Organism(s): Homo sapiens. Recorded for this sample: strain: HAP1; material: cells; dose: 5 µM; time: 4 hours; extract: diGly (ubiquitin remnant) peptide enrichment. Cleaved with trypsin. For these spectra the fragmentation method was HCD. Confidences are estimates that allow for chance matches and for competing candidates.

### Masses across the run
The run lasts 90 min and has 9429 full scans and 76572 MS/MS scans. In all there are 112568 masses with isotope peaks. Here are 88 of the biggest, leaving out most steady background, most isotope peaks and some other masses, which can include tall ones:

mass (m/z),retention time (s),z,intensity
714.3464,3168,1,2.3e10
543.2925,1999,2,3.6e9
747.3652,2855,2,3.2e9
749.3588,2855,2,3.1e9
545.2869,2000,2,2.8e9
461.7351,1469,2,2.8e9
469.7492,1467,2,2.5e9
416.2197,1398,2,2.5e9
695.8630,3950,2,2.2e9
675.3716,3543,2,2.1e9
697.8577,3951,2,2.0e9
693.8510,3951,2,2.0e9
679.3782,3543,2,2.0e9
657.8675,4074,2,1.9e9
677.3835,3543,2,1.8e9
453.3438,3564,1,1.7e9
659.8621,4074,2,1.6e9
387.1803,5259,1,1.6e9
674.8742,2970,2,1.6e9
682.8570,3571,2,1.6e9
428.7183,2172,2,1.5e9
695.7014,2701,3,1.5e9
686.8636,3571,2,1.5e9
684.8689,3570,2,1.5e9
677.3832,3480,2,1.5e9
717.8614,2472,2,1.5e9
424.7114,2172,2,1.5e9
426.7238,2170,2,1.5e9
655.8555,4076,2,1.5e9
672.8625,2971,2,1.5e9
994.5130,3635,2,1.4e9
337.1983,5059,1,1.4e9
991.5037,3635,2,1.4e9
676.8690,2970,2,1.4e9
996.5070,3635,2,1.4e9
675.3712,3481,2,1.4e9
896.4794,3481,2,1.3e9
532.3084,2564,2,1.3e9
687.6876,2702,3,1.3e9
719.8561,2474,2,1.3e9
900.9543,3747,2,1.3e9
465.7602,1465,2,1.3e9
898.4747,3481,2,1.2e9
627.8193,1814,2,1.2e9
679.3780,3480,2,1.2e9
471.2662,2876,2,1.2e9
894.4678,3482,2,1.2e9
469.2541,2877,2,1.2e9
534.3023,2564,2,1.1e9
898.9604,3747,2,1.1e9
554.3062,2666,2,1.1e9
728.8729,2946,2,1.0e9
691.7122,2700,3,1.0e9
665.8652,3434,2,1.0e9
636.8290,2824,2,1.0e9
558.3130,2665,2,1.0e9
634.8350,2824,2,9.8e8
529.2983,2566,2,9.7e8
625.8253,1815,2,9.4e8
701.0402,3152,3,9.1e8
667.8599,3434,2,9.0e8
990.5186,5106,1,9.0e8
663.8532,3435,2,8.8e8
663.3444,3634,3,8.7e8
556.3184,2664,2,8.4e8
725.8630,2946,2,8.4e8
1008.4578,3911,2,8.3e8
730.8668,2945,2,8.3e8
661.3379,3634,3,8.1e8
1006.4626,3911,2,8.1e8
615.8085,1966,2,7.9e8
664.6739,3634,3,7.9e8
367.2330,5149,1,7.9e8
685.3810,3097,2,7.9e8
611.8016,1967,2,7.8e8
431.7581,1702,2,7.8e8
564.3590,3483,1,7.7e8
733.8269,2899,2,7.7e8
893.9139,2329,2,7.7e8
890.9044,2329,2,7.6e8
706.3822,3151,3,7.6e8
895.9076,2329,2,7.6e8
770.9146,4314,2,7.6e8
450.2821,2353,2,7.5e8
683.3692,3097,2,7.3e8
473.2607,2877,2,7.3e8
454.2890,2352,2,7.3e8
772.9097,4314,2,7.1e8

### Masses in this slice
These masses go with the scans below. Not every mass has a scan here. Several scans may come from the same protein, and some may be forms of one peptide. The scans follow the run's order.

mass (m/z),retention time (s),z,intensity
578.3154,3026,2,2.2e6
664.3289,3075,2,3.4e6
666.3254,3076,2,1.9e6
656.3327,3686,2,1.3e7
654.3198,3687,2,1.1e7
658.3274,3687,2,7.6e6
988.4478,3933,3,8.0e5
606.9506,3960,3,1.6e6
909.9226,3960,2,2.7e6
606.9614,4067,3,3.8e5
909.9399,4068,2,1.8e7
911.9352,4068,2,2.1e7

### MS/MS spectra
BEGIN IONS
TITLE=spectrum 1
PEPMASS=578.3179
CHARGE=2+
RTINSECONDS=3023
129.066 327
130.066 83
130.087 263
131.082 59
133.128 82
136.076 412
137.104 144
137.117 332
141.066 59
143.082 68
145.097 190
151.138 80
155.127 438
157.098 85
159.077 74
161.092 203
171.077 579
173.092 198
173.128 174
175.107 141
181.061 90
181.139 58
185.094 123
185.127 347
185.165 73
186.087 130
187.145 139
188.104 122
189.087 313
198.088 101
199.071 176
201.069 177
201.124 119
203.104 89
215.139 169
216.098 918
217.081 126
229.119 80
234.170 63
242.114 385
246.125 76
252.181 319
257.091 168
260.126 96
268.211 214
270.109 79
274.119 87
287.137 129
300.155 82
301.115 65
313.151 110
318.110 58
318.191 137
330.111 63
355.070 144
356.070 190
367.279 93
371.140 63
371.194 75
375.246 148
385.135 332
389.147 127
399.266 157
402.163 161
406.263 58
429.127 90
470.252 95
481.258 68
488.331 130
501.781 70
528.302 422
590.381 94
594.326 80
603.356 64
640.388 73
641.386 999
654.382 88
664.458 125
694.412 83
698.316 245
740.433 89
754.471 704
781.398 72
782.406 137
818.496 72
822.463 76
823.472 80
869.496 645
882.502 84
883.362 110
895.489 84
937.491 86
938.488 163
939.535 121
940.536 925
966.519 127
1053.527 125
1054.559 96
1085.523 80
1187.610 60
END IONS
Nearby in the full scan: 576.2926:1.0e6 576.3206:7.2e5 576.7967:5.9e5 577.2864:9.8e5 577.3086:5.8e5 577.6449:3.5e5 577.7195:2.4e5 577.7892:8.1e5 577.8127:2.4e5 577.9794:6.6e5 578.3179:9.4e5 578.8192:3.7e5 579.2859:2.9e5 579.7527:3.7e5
Sequence: TNADIIETLR(+10) (confidence 0.99)
Fragment ions:
y5	641.386
y8	940.536
b2	216.098
y6	754.471
y7	869.496
y4	528.302
y1	185.127
b4-NH3	385.135
b2-NH3	199.071
b4	402.163
b3	287.137
a2	188.104
b2-H2O	198.088
internal-ADI	300.155
b3-NH3	270.109
internal-NAD	301.115

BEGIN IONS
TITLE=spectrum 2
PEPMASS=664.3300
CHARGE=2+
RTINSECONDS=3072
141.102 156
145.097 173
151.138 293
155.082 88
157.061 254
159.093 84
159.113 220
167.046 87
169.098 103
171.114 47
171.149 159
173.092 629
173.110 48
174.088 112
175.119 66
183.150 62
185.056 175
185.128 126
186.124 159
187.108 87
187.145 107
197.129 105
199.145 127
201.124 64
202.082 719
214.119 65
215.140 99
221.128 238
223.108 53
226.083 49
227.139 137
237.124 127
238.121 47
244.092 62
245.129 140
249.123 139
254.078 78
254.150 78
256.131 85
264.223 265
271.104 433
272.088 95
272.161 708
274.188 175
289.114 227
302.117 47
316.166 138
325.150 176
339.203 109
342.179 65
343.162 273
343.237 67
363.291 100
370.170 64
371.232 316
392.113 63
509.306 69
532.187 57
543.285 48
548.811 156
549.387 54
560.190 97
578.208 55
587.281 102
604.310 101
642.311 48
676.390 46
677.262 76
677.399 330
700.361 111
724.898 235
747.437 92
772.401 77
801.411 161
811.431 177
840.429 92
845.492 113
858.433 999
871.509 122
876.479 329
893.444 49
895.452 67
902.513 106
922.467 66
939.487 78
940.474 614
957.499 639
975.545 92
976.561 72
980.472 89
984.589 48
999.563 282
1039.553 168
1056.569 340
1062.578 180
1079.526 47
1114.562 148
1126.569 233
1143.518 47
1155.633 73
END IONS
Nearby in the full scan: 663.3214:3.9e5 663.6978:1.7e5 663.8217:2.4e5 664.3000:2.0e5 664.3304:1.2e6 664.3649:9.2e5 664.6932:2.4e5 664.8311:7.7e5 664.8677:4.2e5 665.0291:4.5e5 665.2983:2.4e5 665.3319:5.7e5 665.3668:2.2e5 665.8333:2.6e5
Sequence: SNSVEM(ox)DWVLK(+4) (confidence 0.99)
Fragment ions:
b2	202.082
y7	940.474
b3-H2O	271.104
y7-CH4SO	876.479
y1	151.138
y2	264.223
y9	1126.569
b3	289.114
y9-CH4SO	1062.578
y6	811.431
b2-NH3	185.056
y8	1039.553
a2	174.088
y3	363.291
b3-NH3	272.088
y6-CH4SO	747.437
y8-CH4SO	975.545
W immonium	159.093
y7-H2O	922.467
b4-H2O	370.170
internal-EM(ox)D	392.113

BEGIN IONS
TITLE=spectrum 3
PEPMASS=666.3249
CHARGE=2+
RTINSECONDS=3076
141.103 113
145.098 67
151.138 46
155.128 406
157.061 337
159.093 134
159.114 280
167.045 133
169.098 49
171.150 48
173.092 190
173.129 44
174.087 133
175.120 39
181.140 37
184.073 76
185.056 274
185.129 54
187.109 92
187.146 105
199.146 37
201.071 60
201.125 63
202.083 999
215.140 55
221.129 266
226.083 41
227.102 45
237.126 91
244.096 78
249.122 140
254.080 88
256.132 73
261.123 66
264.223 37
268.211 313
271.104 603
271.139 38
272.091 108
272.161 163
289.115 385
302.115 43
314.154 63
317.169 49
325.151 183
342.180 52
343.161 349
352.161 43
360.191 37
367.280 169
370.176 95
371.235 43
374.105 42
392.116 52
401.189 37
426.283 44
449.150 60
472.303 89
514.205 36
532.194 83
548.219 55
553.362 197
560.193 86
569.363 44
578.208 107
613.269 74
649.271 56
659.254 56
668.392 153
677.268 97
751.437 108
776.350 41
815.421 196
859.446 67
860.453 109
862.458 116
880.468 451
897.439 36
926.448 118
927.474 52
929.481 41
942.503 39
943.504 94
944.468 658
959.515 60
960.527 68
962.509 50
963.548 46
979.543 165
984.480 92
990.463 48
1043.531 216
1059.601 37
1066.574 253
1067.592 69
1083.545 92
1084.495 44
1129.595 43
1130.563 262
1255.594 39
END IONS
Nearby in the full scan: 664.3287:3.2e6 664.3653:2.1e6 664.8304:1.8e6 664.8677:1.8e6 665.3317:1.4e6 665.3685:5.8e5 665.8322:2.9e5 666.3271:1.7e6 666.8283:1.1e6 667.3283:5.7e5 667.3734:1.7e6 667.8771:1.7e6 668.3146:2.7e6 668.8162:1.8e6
Relative to scan 2, the neutral mass is about 3.99 Da heavier. Recurring here: that scan's b2 and b3. Shifted by that mass: scan 2's y1 to 155.128, y2 to 268.211, y3 to 367.280, y6 to 815.421, y7 to 944.468.
Sequence: SNSVEM(ox)DWVLK(+8) (confidence 0.99)
Fragment ions:
b2	202.083
y7	944.468
b3-H2O	271.104
y7-CH4SO	880.468
y1	155.128
b3	289.115
y2	268.211
internal-SV-CO	159.114
b2-NH3	185.056
y9	1130.563
y9-CH4SO	1066.574
y8	1043.531
y4	553.362
y6	815.421
y3	367.280
y5	668.392
W immonium	159.093
a2	174.087
y7-H2O	926.448
b3-NH3	272.091
b4-H2O	370.176
internal-SV	187.109
b2-H2O	184.073
a3	261.123
internal-M(ox)DW	449.150
internal-M(ox)DWV	548.219
internal-SV-H2O	169.098
internal-DW	302.115

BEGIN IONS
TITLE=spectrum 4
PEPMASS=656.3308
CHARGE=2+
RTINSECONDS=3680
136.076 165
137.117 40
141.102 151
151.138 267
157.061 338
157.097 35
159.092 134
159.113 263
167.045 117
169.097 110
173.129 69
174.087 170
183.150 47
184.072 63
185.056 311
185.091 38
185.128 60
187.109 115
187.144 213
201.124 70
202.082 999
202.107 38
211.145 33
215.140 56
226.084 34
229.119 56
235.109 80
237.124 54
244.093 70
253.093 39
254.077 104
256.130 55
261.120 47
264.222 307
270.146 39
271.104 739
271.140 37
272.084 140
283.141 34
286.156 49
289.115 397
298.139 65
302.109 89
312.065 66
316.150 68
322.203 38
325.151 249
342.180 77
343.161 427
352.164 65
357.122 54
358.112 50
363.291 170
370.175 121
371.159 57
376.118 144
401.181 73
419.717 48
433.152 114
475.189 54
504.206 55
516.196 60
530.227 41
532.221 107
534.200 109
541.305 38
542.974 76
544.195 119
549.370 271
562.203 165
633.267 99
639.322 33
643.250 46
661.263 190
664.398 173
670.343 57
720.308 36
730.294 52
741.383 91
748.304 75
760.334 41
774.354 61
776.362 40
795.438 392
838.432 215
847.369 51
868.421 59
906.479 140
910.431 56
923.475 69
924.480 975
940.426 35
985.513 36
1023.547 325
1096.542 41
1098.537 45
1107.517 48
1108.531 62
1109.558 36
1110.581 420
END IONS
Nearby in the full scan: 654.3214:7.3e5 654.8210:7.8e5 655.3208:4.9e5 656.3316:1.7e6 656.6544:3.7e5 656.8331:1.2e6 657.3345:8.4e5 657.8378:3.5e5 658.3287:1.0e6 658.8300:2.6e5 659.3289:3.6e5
Against scan 2, the neutral mass is about 16.00 Da lighter. Shared peaks include scan 2's b2, b3, y1, y2 and y3. Shifted by that mass: scan 2's y6 to 795.438, y7 to 924.480, y8 to 1023.547, y9 to 1110.581.
Sequence: SNSVEMDWVLK(+4) (confidence 0.99)
Fragment ions:
b2	202.082
y7	924.480
b3-H2O	271.104
y9	1110.581
b3	289.115
y6	795.438
y8	1023.547
b2-NH3	185.056
y2	264.222
y4	549.370
y1	151.138
internal-SV-CO	159.113
y5	664.398
a2	174.087
y3	363.291
internal-EMD	376.118
W immonium	159.092
b4-H2O	370.175
internal-SV	187.109
internal-MDW	433.152
internal-SV-H2O	169.097
internal-MDWV	532.221
internal-DWV	401.181
internal-VE-CO	201.124
internal-SVE	316.150
internal-SVE-H2O	298.139
b2-H2O	184.072
b4-NH3	371.159
internal-VE	229.119
internal-VEMD	475.189
internal-WV	286.156
a3	261.120

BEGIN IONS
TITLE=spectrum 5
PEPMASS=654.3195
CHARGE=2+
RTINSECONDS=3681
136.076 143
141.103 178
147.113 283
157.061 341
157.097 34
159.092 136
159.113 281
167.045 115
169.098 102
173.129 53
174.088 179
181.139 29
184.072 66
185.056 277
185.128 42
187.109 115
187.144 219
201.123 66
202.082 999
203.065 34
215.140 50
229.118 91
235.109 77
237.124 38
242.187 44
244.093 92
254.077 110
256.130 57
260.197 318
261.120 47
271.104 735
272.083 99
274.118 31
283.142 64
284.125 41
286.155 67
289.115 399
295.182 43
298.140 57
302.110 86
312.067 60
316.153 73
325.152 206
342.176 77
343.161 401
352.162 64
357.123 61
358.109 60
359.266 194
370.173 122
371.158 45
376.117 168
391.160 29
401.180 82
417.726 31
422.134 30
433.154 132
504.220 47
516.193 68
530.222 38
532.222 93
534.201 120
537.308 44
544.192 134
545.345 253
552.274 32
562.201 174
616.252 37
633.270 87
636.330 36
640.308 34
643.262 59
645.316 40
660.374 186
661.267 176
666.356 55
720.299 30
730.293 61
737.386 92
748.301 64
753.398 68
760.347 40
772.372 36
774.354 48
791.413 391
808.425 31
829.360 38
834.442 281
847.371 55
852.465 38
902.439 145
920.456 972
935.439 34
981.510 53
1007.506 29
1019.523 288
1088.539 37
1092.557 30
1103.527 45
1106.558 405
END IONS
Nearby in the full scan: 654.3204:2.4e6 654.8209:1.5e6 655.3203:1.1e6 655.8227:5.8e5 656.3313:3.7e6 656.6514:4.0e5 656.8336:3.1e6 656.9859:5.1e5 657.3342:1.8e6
Against scan 4, the neutral mass is about 4.02 Da lighter. Shared peaks include scan 4's b2 and b3. Shifted by that mass: that scan's y1 to 147.113, y2 to 260.197, y3 to 359.266, y4 to 545.345, y5 to 660.374.
Sequence: SNSVEMDWVLK (confidence 0.99)
Fragment ions:
b2	202.082
y7	920.456
b3-H2O	271.104
y9	1106.558
b3	289.115
y6	791.413
y2	260.197
y8	1019.523
y1	147.113
internal-SV-CO	159.113
b2-NH3	185.056
y4	545.345
y3	359.266
y5	660.374
a2	174.088
internal-EMDW	562.201
internal-EMD	376.117
y7-H2O	902.439
W immonium	159.092
internal-MDW	433.154
b4-H2O	370.173
internal-SV	187.109
internal-SV-H2O	169.098
internal-MDWV	532.222
internal-VE	229.118
internal-DWV	401.180
internal-SVE	316.153
internal-WV	286.155
b2-H2O	184.072
internal-VE-CO	201.123
internal-EMD-H2O	358.109
internal-SVE-H2O	298.140
a3	261.120
b4-NH3	371.158
y2-H2O	242.187
precursor-H2O++	645.316
y9-H2O	1088.539

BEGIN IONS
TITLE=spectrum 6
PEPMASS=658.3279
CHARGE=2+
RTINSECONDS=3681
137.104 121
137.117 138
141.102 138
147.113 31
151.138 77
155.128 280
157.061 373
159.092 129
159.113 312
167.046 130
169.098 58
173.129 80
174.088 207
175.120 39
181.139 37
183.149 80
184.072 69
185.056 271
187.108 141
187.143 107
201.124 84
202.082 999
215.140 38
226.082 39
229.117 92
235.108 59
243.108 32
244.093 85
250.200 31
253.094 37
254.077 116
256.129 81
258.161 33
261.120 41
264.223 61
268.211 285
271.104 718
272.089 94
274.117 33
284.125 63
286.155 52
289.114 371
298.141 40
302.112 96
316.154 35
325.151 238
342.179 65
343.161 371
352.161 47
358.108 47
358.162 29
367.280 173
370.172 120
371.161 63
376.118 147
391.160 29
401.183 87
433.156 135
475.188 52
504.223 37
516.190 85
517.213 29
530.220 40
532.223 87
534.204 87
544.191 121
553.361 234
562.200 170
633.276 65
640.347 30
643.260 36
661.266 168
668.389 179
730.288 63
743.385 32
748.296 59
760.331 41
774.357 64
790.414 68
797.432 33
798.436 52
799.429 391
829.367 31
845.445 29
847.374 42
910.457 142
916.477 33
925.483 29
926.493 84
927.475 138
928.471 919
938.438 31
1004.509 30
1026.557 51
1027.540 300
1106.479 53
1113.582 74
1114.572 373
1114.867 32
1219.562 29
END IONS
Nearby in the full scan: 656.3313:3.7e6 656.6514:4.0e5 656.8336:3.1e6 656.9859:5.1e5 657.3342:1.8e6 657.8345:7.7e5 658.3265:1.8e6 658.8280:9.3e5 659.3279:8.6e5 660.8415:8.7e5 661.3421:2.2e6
Against scan 5, this peptide measures about 8.02 Da heavier. The peaks in common include scan 5's b2 and b3. Moved by the same mass: that scan's y1 to 155.128, y2 to 268.211, y3 to 367.280, y4 to 553.361, y5 to 668.389.
Sequence: SNSVEMDWVLK(+8) (confidence 0.99)
Fragment ions:
b2	202.082
y7	928.471
b3-H2O	271.104
y6	799.429
y9	1114.572
b3	289.114
internal-SV-CO	159.113
y8	1027.540
y2	268.211
y1	155.128
b2-NH3	185.056
y4	553.361
a2	174.088
y5	668.389
y3	367.280
internal-EMDW	562.200
internal-EMD	376.118
y7-H2O	910.457
internal-SV	187.108
y1-H2O	137.117
internal-MDW	433.156
W immonium	159.092
b4-H2O	370.172
internal-DW	302.112
b3-NH3	272.089
internal-VE	229.117
internal-DWV	401.183
internal-MDWV	532.223
internal-VE-CO	201.124
b2-H2O	184.072
b4-NH3	371.161
internal-SV-H2O	169.098
internal-WV	286.155
internal-VEMD	475.188
internal-EMD-H2O	358.108
a3	261.120
internal-WV-CO	258.161
internal-DW-CO	274.117
y2-H2O	250.200

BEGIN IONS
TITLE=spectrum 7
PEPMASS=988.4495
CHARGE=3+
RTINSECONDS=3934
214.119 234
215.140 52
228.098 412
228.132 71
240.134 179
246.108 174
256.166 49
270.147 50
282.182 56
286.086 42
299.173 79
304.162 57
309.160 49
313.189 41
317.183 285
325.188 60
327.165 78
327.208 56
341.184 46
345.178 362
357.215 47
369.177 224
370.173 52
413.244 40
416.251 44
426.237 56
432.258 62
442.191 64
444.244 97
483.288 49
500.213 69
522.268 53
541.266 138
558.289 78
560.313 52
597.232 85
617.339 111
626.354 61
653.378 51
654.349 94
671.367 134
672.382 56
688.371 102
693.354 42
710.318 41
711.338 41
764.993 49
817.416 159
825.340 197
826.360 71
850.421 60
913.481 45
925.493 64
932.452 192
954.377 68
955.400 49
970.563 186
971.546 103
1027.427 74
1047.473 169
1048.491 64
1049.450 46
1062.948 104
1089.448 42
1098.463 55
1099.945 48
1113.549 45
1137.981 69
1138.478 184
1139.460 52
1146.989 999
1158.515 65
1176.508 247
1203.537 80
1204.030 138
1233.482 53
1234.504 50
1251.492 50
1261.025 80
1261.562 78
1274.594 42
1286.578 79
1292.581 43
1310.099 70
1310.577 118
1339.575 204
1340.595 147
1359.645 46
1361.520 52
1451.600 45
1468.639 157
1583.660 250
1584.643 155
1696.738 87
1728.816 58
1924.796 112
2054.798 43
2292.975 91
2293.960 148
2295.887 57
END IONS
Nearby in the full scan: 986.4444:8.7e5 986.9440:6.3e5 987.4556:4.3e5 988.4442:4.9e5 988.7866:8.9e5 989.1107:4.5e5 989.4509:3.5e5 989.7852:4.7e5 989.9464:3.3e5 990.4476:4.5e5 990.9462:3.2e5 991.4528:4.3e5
Sequence: STGVVNIPAAEC[+125.0477]LDEYEDDEAGQKER (confidence 0.90)
Fragment ions:
y19++	1146.989
b3-H2O	228.098
b4	345.178
a4	317.183
y13	1583.660
y10	1176.508
internal-VN	214.119
internal-PAAE	369.177
y11	1339.575
y8	932.452
y19-NH3++	1138.478
internal-PAA	240.134
b3	246.108
y9	1047.473
y7	817.416
y12	1468.639
y19 isotope	2293.960
b6-NH3	541.266
y20++ isotope	1204.030
b7	671.367
y15	1924.796
y5	617.339
y17++	1062.948
y6	688.371
b5	444.244
b7-NH3	654.349
y19	2292.975
y14	1696.738
internal-PAAEC[+125.0477]	597.232
y20++	1203.537
b6	558.289
b4-H2O	327.165
y16++	1027.427
y22++	1310.099
y19-H2O++	1137.981
y15-NH3++	954.377
y10-H2O	1158.515
y3	432.258
internal-NIP	325.188
y2	304.162
b5-H2O	426.237
internal-IPA	282.182
y18++	1098.463
y4	560.313
internal-GVV	256.166
internal-TGVV	357.215
y12-NH3	1451.600
a5	416.251
y18-H2O++	1089.448
internal-PAAEC[+125.0477]L	710.318
internal-VVN	313.189

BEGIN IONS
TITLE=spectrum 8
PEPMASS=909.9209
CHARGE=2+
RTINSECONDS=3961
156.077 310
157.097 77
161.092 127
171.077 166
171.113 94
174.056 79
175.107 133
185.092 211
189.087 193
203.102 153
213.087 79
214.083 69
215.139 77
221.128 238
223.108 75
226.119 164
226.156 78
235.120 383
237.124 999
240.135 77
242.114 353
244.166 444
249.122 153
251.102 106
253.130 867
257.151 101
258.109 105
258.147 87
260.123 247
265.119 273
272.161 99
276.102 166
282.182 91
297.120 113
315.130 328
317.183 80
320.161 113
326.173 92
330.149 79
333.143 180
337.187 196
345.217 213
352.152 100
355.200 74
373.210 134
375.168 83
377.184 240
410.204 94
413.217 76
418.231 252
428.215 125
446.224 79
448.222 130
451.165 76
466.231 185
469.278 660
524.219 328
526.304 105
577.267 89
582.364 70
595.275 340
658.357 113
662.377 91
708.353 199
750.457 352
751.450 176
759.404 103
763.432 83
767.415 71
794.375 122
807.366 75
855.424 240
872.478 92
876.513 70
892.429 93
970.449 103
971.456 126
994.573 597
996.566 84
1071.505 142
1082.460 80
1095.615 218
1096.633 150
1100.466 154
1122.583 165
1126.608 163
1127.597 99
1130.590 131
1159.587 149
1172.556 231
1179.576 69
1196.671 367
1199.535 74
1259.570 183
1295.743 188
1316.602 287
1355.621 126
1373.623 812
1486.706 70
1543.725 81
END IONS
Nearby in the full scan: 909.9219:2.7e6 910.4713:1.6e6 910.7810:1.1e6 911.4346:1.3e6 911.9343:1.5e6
Sequence: TSSGLGGSTTDFLEEW(kyn)K (confidence 0.90)
Fragment ions:
y12	1373.623
y4	595.275
b4-H2O	315.130
y11	1316.602
a5	418.231
y6	855.424
y9	1172.556
y5	708.353
y2	337.187
b2	189.087
y3	466.231
y10	1259.570
b4	333.143
b2-H2O	171.077
y8	1071.505
y3-H2O	448.222
a2	161.092
y12-H2O	1355.621
b5-H2O	428.215
y2-NH3	320.161
b3-H2O	258.109
y7	970.449
y4-H2O	577.267
internal-SGL	258.147
y14	1543.725
b5	446.224
internal-SGL-H2O	240.135
y15-NH3++	807.366
y13	1486.706

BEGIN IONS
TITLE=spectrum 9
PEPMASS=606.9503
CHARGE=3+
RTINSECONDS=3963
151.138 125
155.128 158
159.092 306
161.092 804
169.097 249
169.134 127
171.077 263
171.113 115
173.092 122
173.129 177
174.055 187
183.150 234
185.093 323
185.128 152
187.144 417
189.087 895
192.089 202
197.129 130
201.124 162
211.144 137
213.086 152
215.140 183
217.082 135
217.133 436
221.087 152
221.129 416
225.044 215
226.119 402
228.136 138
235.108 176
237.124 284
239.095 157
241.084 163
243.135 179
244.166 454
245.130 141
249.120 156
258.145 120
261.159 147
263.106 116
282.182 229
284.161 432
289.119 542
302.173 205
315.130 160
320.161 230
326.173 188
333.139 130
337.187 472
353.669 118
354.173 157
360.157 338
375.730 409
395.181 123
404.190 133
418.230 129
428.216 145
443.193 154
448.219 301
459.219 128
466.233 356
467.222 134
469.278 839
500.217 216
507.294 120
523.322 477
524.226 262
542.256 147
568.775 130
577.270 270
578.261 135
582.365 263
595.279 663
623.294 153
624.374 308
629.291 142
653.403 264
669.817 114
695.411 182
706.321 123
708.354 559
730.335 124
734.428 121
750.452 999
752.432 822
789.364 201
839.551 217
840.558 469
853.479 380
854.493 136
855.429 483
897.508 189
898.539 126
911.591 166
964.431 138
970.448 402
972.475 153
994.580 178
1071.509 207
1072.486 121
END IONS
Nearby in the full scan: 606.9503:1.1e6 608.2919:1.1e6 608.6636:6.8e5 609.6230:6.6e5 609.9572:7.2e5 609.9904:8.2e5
The same neutral mass as scan 8, at another charge and at about the same time. The peaks in common include scan 8's b4, y2, y3, y4, y5, y6, y7 and y8.
Sequence: TSSGLGGSTTDFLEEW(kyn)K (confidence 0.90)
Fragment ions:
b2	189.087
a2	161.092
y4	595.279
y5	708.354
y6	855.429
y2	337.187
y7	970.448
y3	466.233
W immonium	159.092
y3-H2O	448.219
y4-H2O	577.270
b2-H2O	171.077
y2++	169.097
y2-NH3	320.161
y8	1071.509
b4-H2O	315.130
b7-H2O	542.256
y6++	428.216
b8-H2O	629.291
b11	964.431
internal-GLG	228.136
y9-NH3++	578.261
b4	333.139
b9-H2O	730.335
internal-SGL	258.145

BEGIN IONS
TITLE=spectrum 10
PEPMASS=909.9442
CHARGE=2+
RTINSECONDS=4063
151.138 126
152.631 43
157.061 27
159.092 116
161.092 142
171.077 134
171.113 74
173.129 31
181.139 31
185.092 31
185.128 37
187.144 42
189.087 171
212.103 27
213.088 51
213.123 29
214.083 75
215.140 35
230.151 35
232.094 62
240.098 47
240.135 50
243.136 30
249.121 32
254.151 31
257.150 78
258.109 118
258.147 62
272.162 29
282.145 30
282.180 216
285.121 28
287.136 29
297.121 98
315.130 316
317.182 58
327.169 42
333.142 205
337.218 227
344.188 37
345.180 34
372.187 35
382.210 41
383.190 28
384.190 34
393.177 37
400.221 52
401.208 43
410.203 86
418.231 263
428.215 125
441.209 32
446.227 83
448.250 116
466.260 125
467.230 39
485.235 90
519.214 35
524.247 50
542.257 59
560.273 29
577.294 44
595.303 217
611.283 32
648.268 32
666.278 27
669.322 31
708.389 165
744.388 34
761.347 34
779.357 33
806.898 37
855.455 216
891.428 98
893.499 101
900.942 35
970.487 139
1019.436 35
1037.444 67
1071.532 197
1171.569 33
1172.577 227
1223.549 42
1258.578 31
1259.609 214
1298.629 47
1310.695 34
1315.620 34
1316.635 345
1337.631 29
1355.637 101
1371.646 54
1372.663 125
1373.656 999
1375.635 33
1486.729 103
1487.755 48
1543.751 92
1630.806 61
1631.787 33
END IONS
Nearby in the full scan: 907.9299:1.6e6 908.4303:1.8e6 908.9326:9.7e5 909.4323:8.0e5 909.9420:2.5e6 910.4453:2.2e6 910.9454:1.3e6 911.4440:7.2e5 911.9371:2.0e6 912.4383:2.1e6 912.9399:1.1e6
Same neutral mass as scan 9, in a different charge state, but 2 min later. A modification may sit on another residue here, which would move the fragments between the two sites. Shared peaks include scan 9's b2, b4 and y8.
Sequence: TSSGLGGSTTDFLEEWK(+4) (confidence 0.99)
Fragment ions:
y12	1373.656
y11	1316.635
b4-H2O	315.130
a5	418.231
y2	337.218
y9	1172.577
y4	595.303
y6	855.455
y10	1259.609
b4	333.142
y8	1071.532
b2	189.087
y5	708.389
a2	161.092
y7	970.487
b2-H2O	171.077
y1	151.138
b5-H2O	428.215
y3	466.260
b3-H2O	258.109
y3-H2O	448.250
W immonium	159.092
y13	1486.729
y12-H2O	1355.637
y14	1543.751
b6-H2O	485.235
b5	446.227
internal-SSG-H2O	214.083
internal-GL	171.113
internal-SSG	232.094
internal-SGL	258.147
y15	1630.806
b7-H2O	542.257
internal-SGL-H2O	240.135
y11-H2O	1298.629
y4-H2O	577.294
y15-H2O++	806.898
precursor-H2O++	900.942
internal-LE-CO	215.140
internal-SSGL	345.180
internal-LE	243.136
b7	560.273

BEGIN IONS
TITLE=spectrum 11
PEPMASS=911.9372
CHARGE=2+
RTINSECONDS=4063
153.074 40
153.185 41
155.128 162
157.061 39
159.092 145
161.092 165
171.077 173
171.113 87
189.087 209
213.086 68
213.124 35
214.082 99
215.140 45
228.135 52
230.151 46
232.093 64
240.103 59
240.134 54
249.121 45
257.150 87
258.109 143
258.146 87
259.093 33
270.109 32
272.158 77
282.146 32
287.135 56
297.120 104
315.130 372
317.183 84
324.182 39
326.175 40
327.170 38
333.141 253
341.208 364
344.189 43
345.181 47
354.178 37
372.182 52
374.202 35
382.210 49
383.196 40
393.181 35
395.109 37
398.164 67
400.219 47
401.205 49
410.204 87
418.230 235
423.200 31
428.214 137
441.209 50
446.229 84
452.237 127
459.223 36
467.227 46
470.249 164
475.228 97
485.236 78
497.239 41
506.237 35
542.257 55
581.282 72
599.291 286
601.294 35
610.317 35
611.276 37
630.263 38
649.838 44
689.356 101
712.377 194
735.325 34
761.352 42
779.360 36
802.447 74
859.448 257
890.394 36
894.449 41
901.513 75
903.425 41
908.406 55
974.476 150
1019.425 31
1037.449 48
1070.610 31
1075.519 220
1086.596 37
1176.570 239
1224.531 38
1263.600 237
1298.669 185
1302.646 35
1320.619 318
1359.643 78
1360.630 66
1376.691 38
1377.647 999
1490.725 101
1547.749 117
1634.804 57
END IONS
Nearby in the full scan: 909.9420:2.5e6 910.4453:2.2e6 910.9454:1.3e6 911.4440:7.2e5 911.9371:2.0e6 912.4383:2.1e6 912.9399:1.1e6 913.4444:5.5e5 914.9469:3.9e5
Compared with scan 10, this peptide measures about 3.99 Da heavier. Recurring here: scan 10's b2, b4 and b5. Moved by the same mass: that scan's y1 to 155.128, y2 to 341.208, y3 to 470.249, y4 to 599.291, y5 to 712.377.
Sequence: TSSGLGGSTTDFLEEWK(+8) (confidence 0.99)
Fragment ions:
y12	1377.647
b4-H2O	315.130
y2	341.208
y11	1320.619
y4	599.291
y6	859.448
b4	333.141
y9	1176.570
y10	1263.600
a5	418.230
y8	1075.519
b2	189.087
y5	712.377
b2-H2O	171.077
a2	161.092
y3	470.249
y1	155.128
y7	974.476
W immonium	159.092
b3-H2O	258.109
b5-H2O	428.214
y3-H2O	452.237
y14	1547.749
y13	1490.725
internal-SSG-H2O	214.082
internal-SGL	258.146
internal-GL	171.113
b5	446.229
y12-H2O	1359.643
b6-H2O	485.236
y4-H2O	581.282
y12-NH3	1360.630
internal-SSG	232.093
b7-H2O	542.257
internal-SGL-H2O	240.134
internal-GLG	228.135
internal-SSGL	345.181
precursor-NH3++	903.425
y2-NH3	324.182
internal-EE	259.093

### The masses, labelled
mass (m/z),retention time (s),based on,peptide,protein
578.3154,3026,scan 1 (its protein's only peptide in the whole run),TNADIIETLR(+10),MEF2D (rests on one peptide)
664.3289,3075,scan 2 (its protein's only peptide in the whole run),SNSVEM(ox)DWVLK(+4),HNRNPH2 (rests on one peptide)
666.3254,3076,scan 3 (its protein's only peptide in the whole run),SNSVEM(ox)DWVLK(+8),HNRNPH2 (rests on one peptide)
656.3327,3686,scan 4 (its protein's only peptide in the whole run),SNSVEMDWVLK(+4),HNRNPH2 (rests on one peptide)
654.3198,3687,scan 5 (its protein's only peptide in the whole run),SNSVEMDWVLK,HNRNPH2 (rests on one peptide)
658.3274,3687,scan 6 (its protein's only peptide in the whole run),SNSVEMDWVLK(+8),HNRNPH2 (rests on one peptide)
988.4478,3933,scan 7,STGVVNIPAAEC[+125.0477]LDEYEDDEAGQKER,PAWR
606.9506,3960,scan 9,TSSGLGGSTTDFLEEW(kyn)K,PAWR
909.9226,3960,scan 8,TSSGLGGSTTDFLEEW(kyn)K,PAWR
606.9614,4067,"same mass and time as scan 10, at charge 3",TSSGLGGSTTDFLEEWK(+4),PAWR
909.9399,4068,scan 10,TSSGLGGSTTDFLEEWK(+4),PAWR
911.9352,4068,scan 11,TSSGLGGSTTDFLEEWK(+8),PAWR

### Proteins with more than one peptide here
- Scans 7, 8, 9, 10 and 11: 2 peptides of PRKC apoptosis WT1 regulator protein (PAWR, Q96IZ0). These scans cover residues 8-24 and 162-187 of its 340 residues.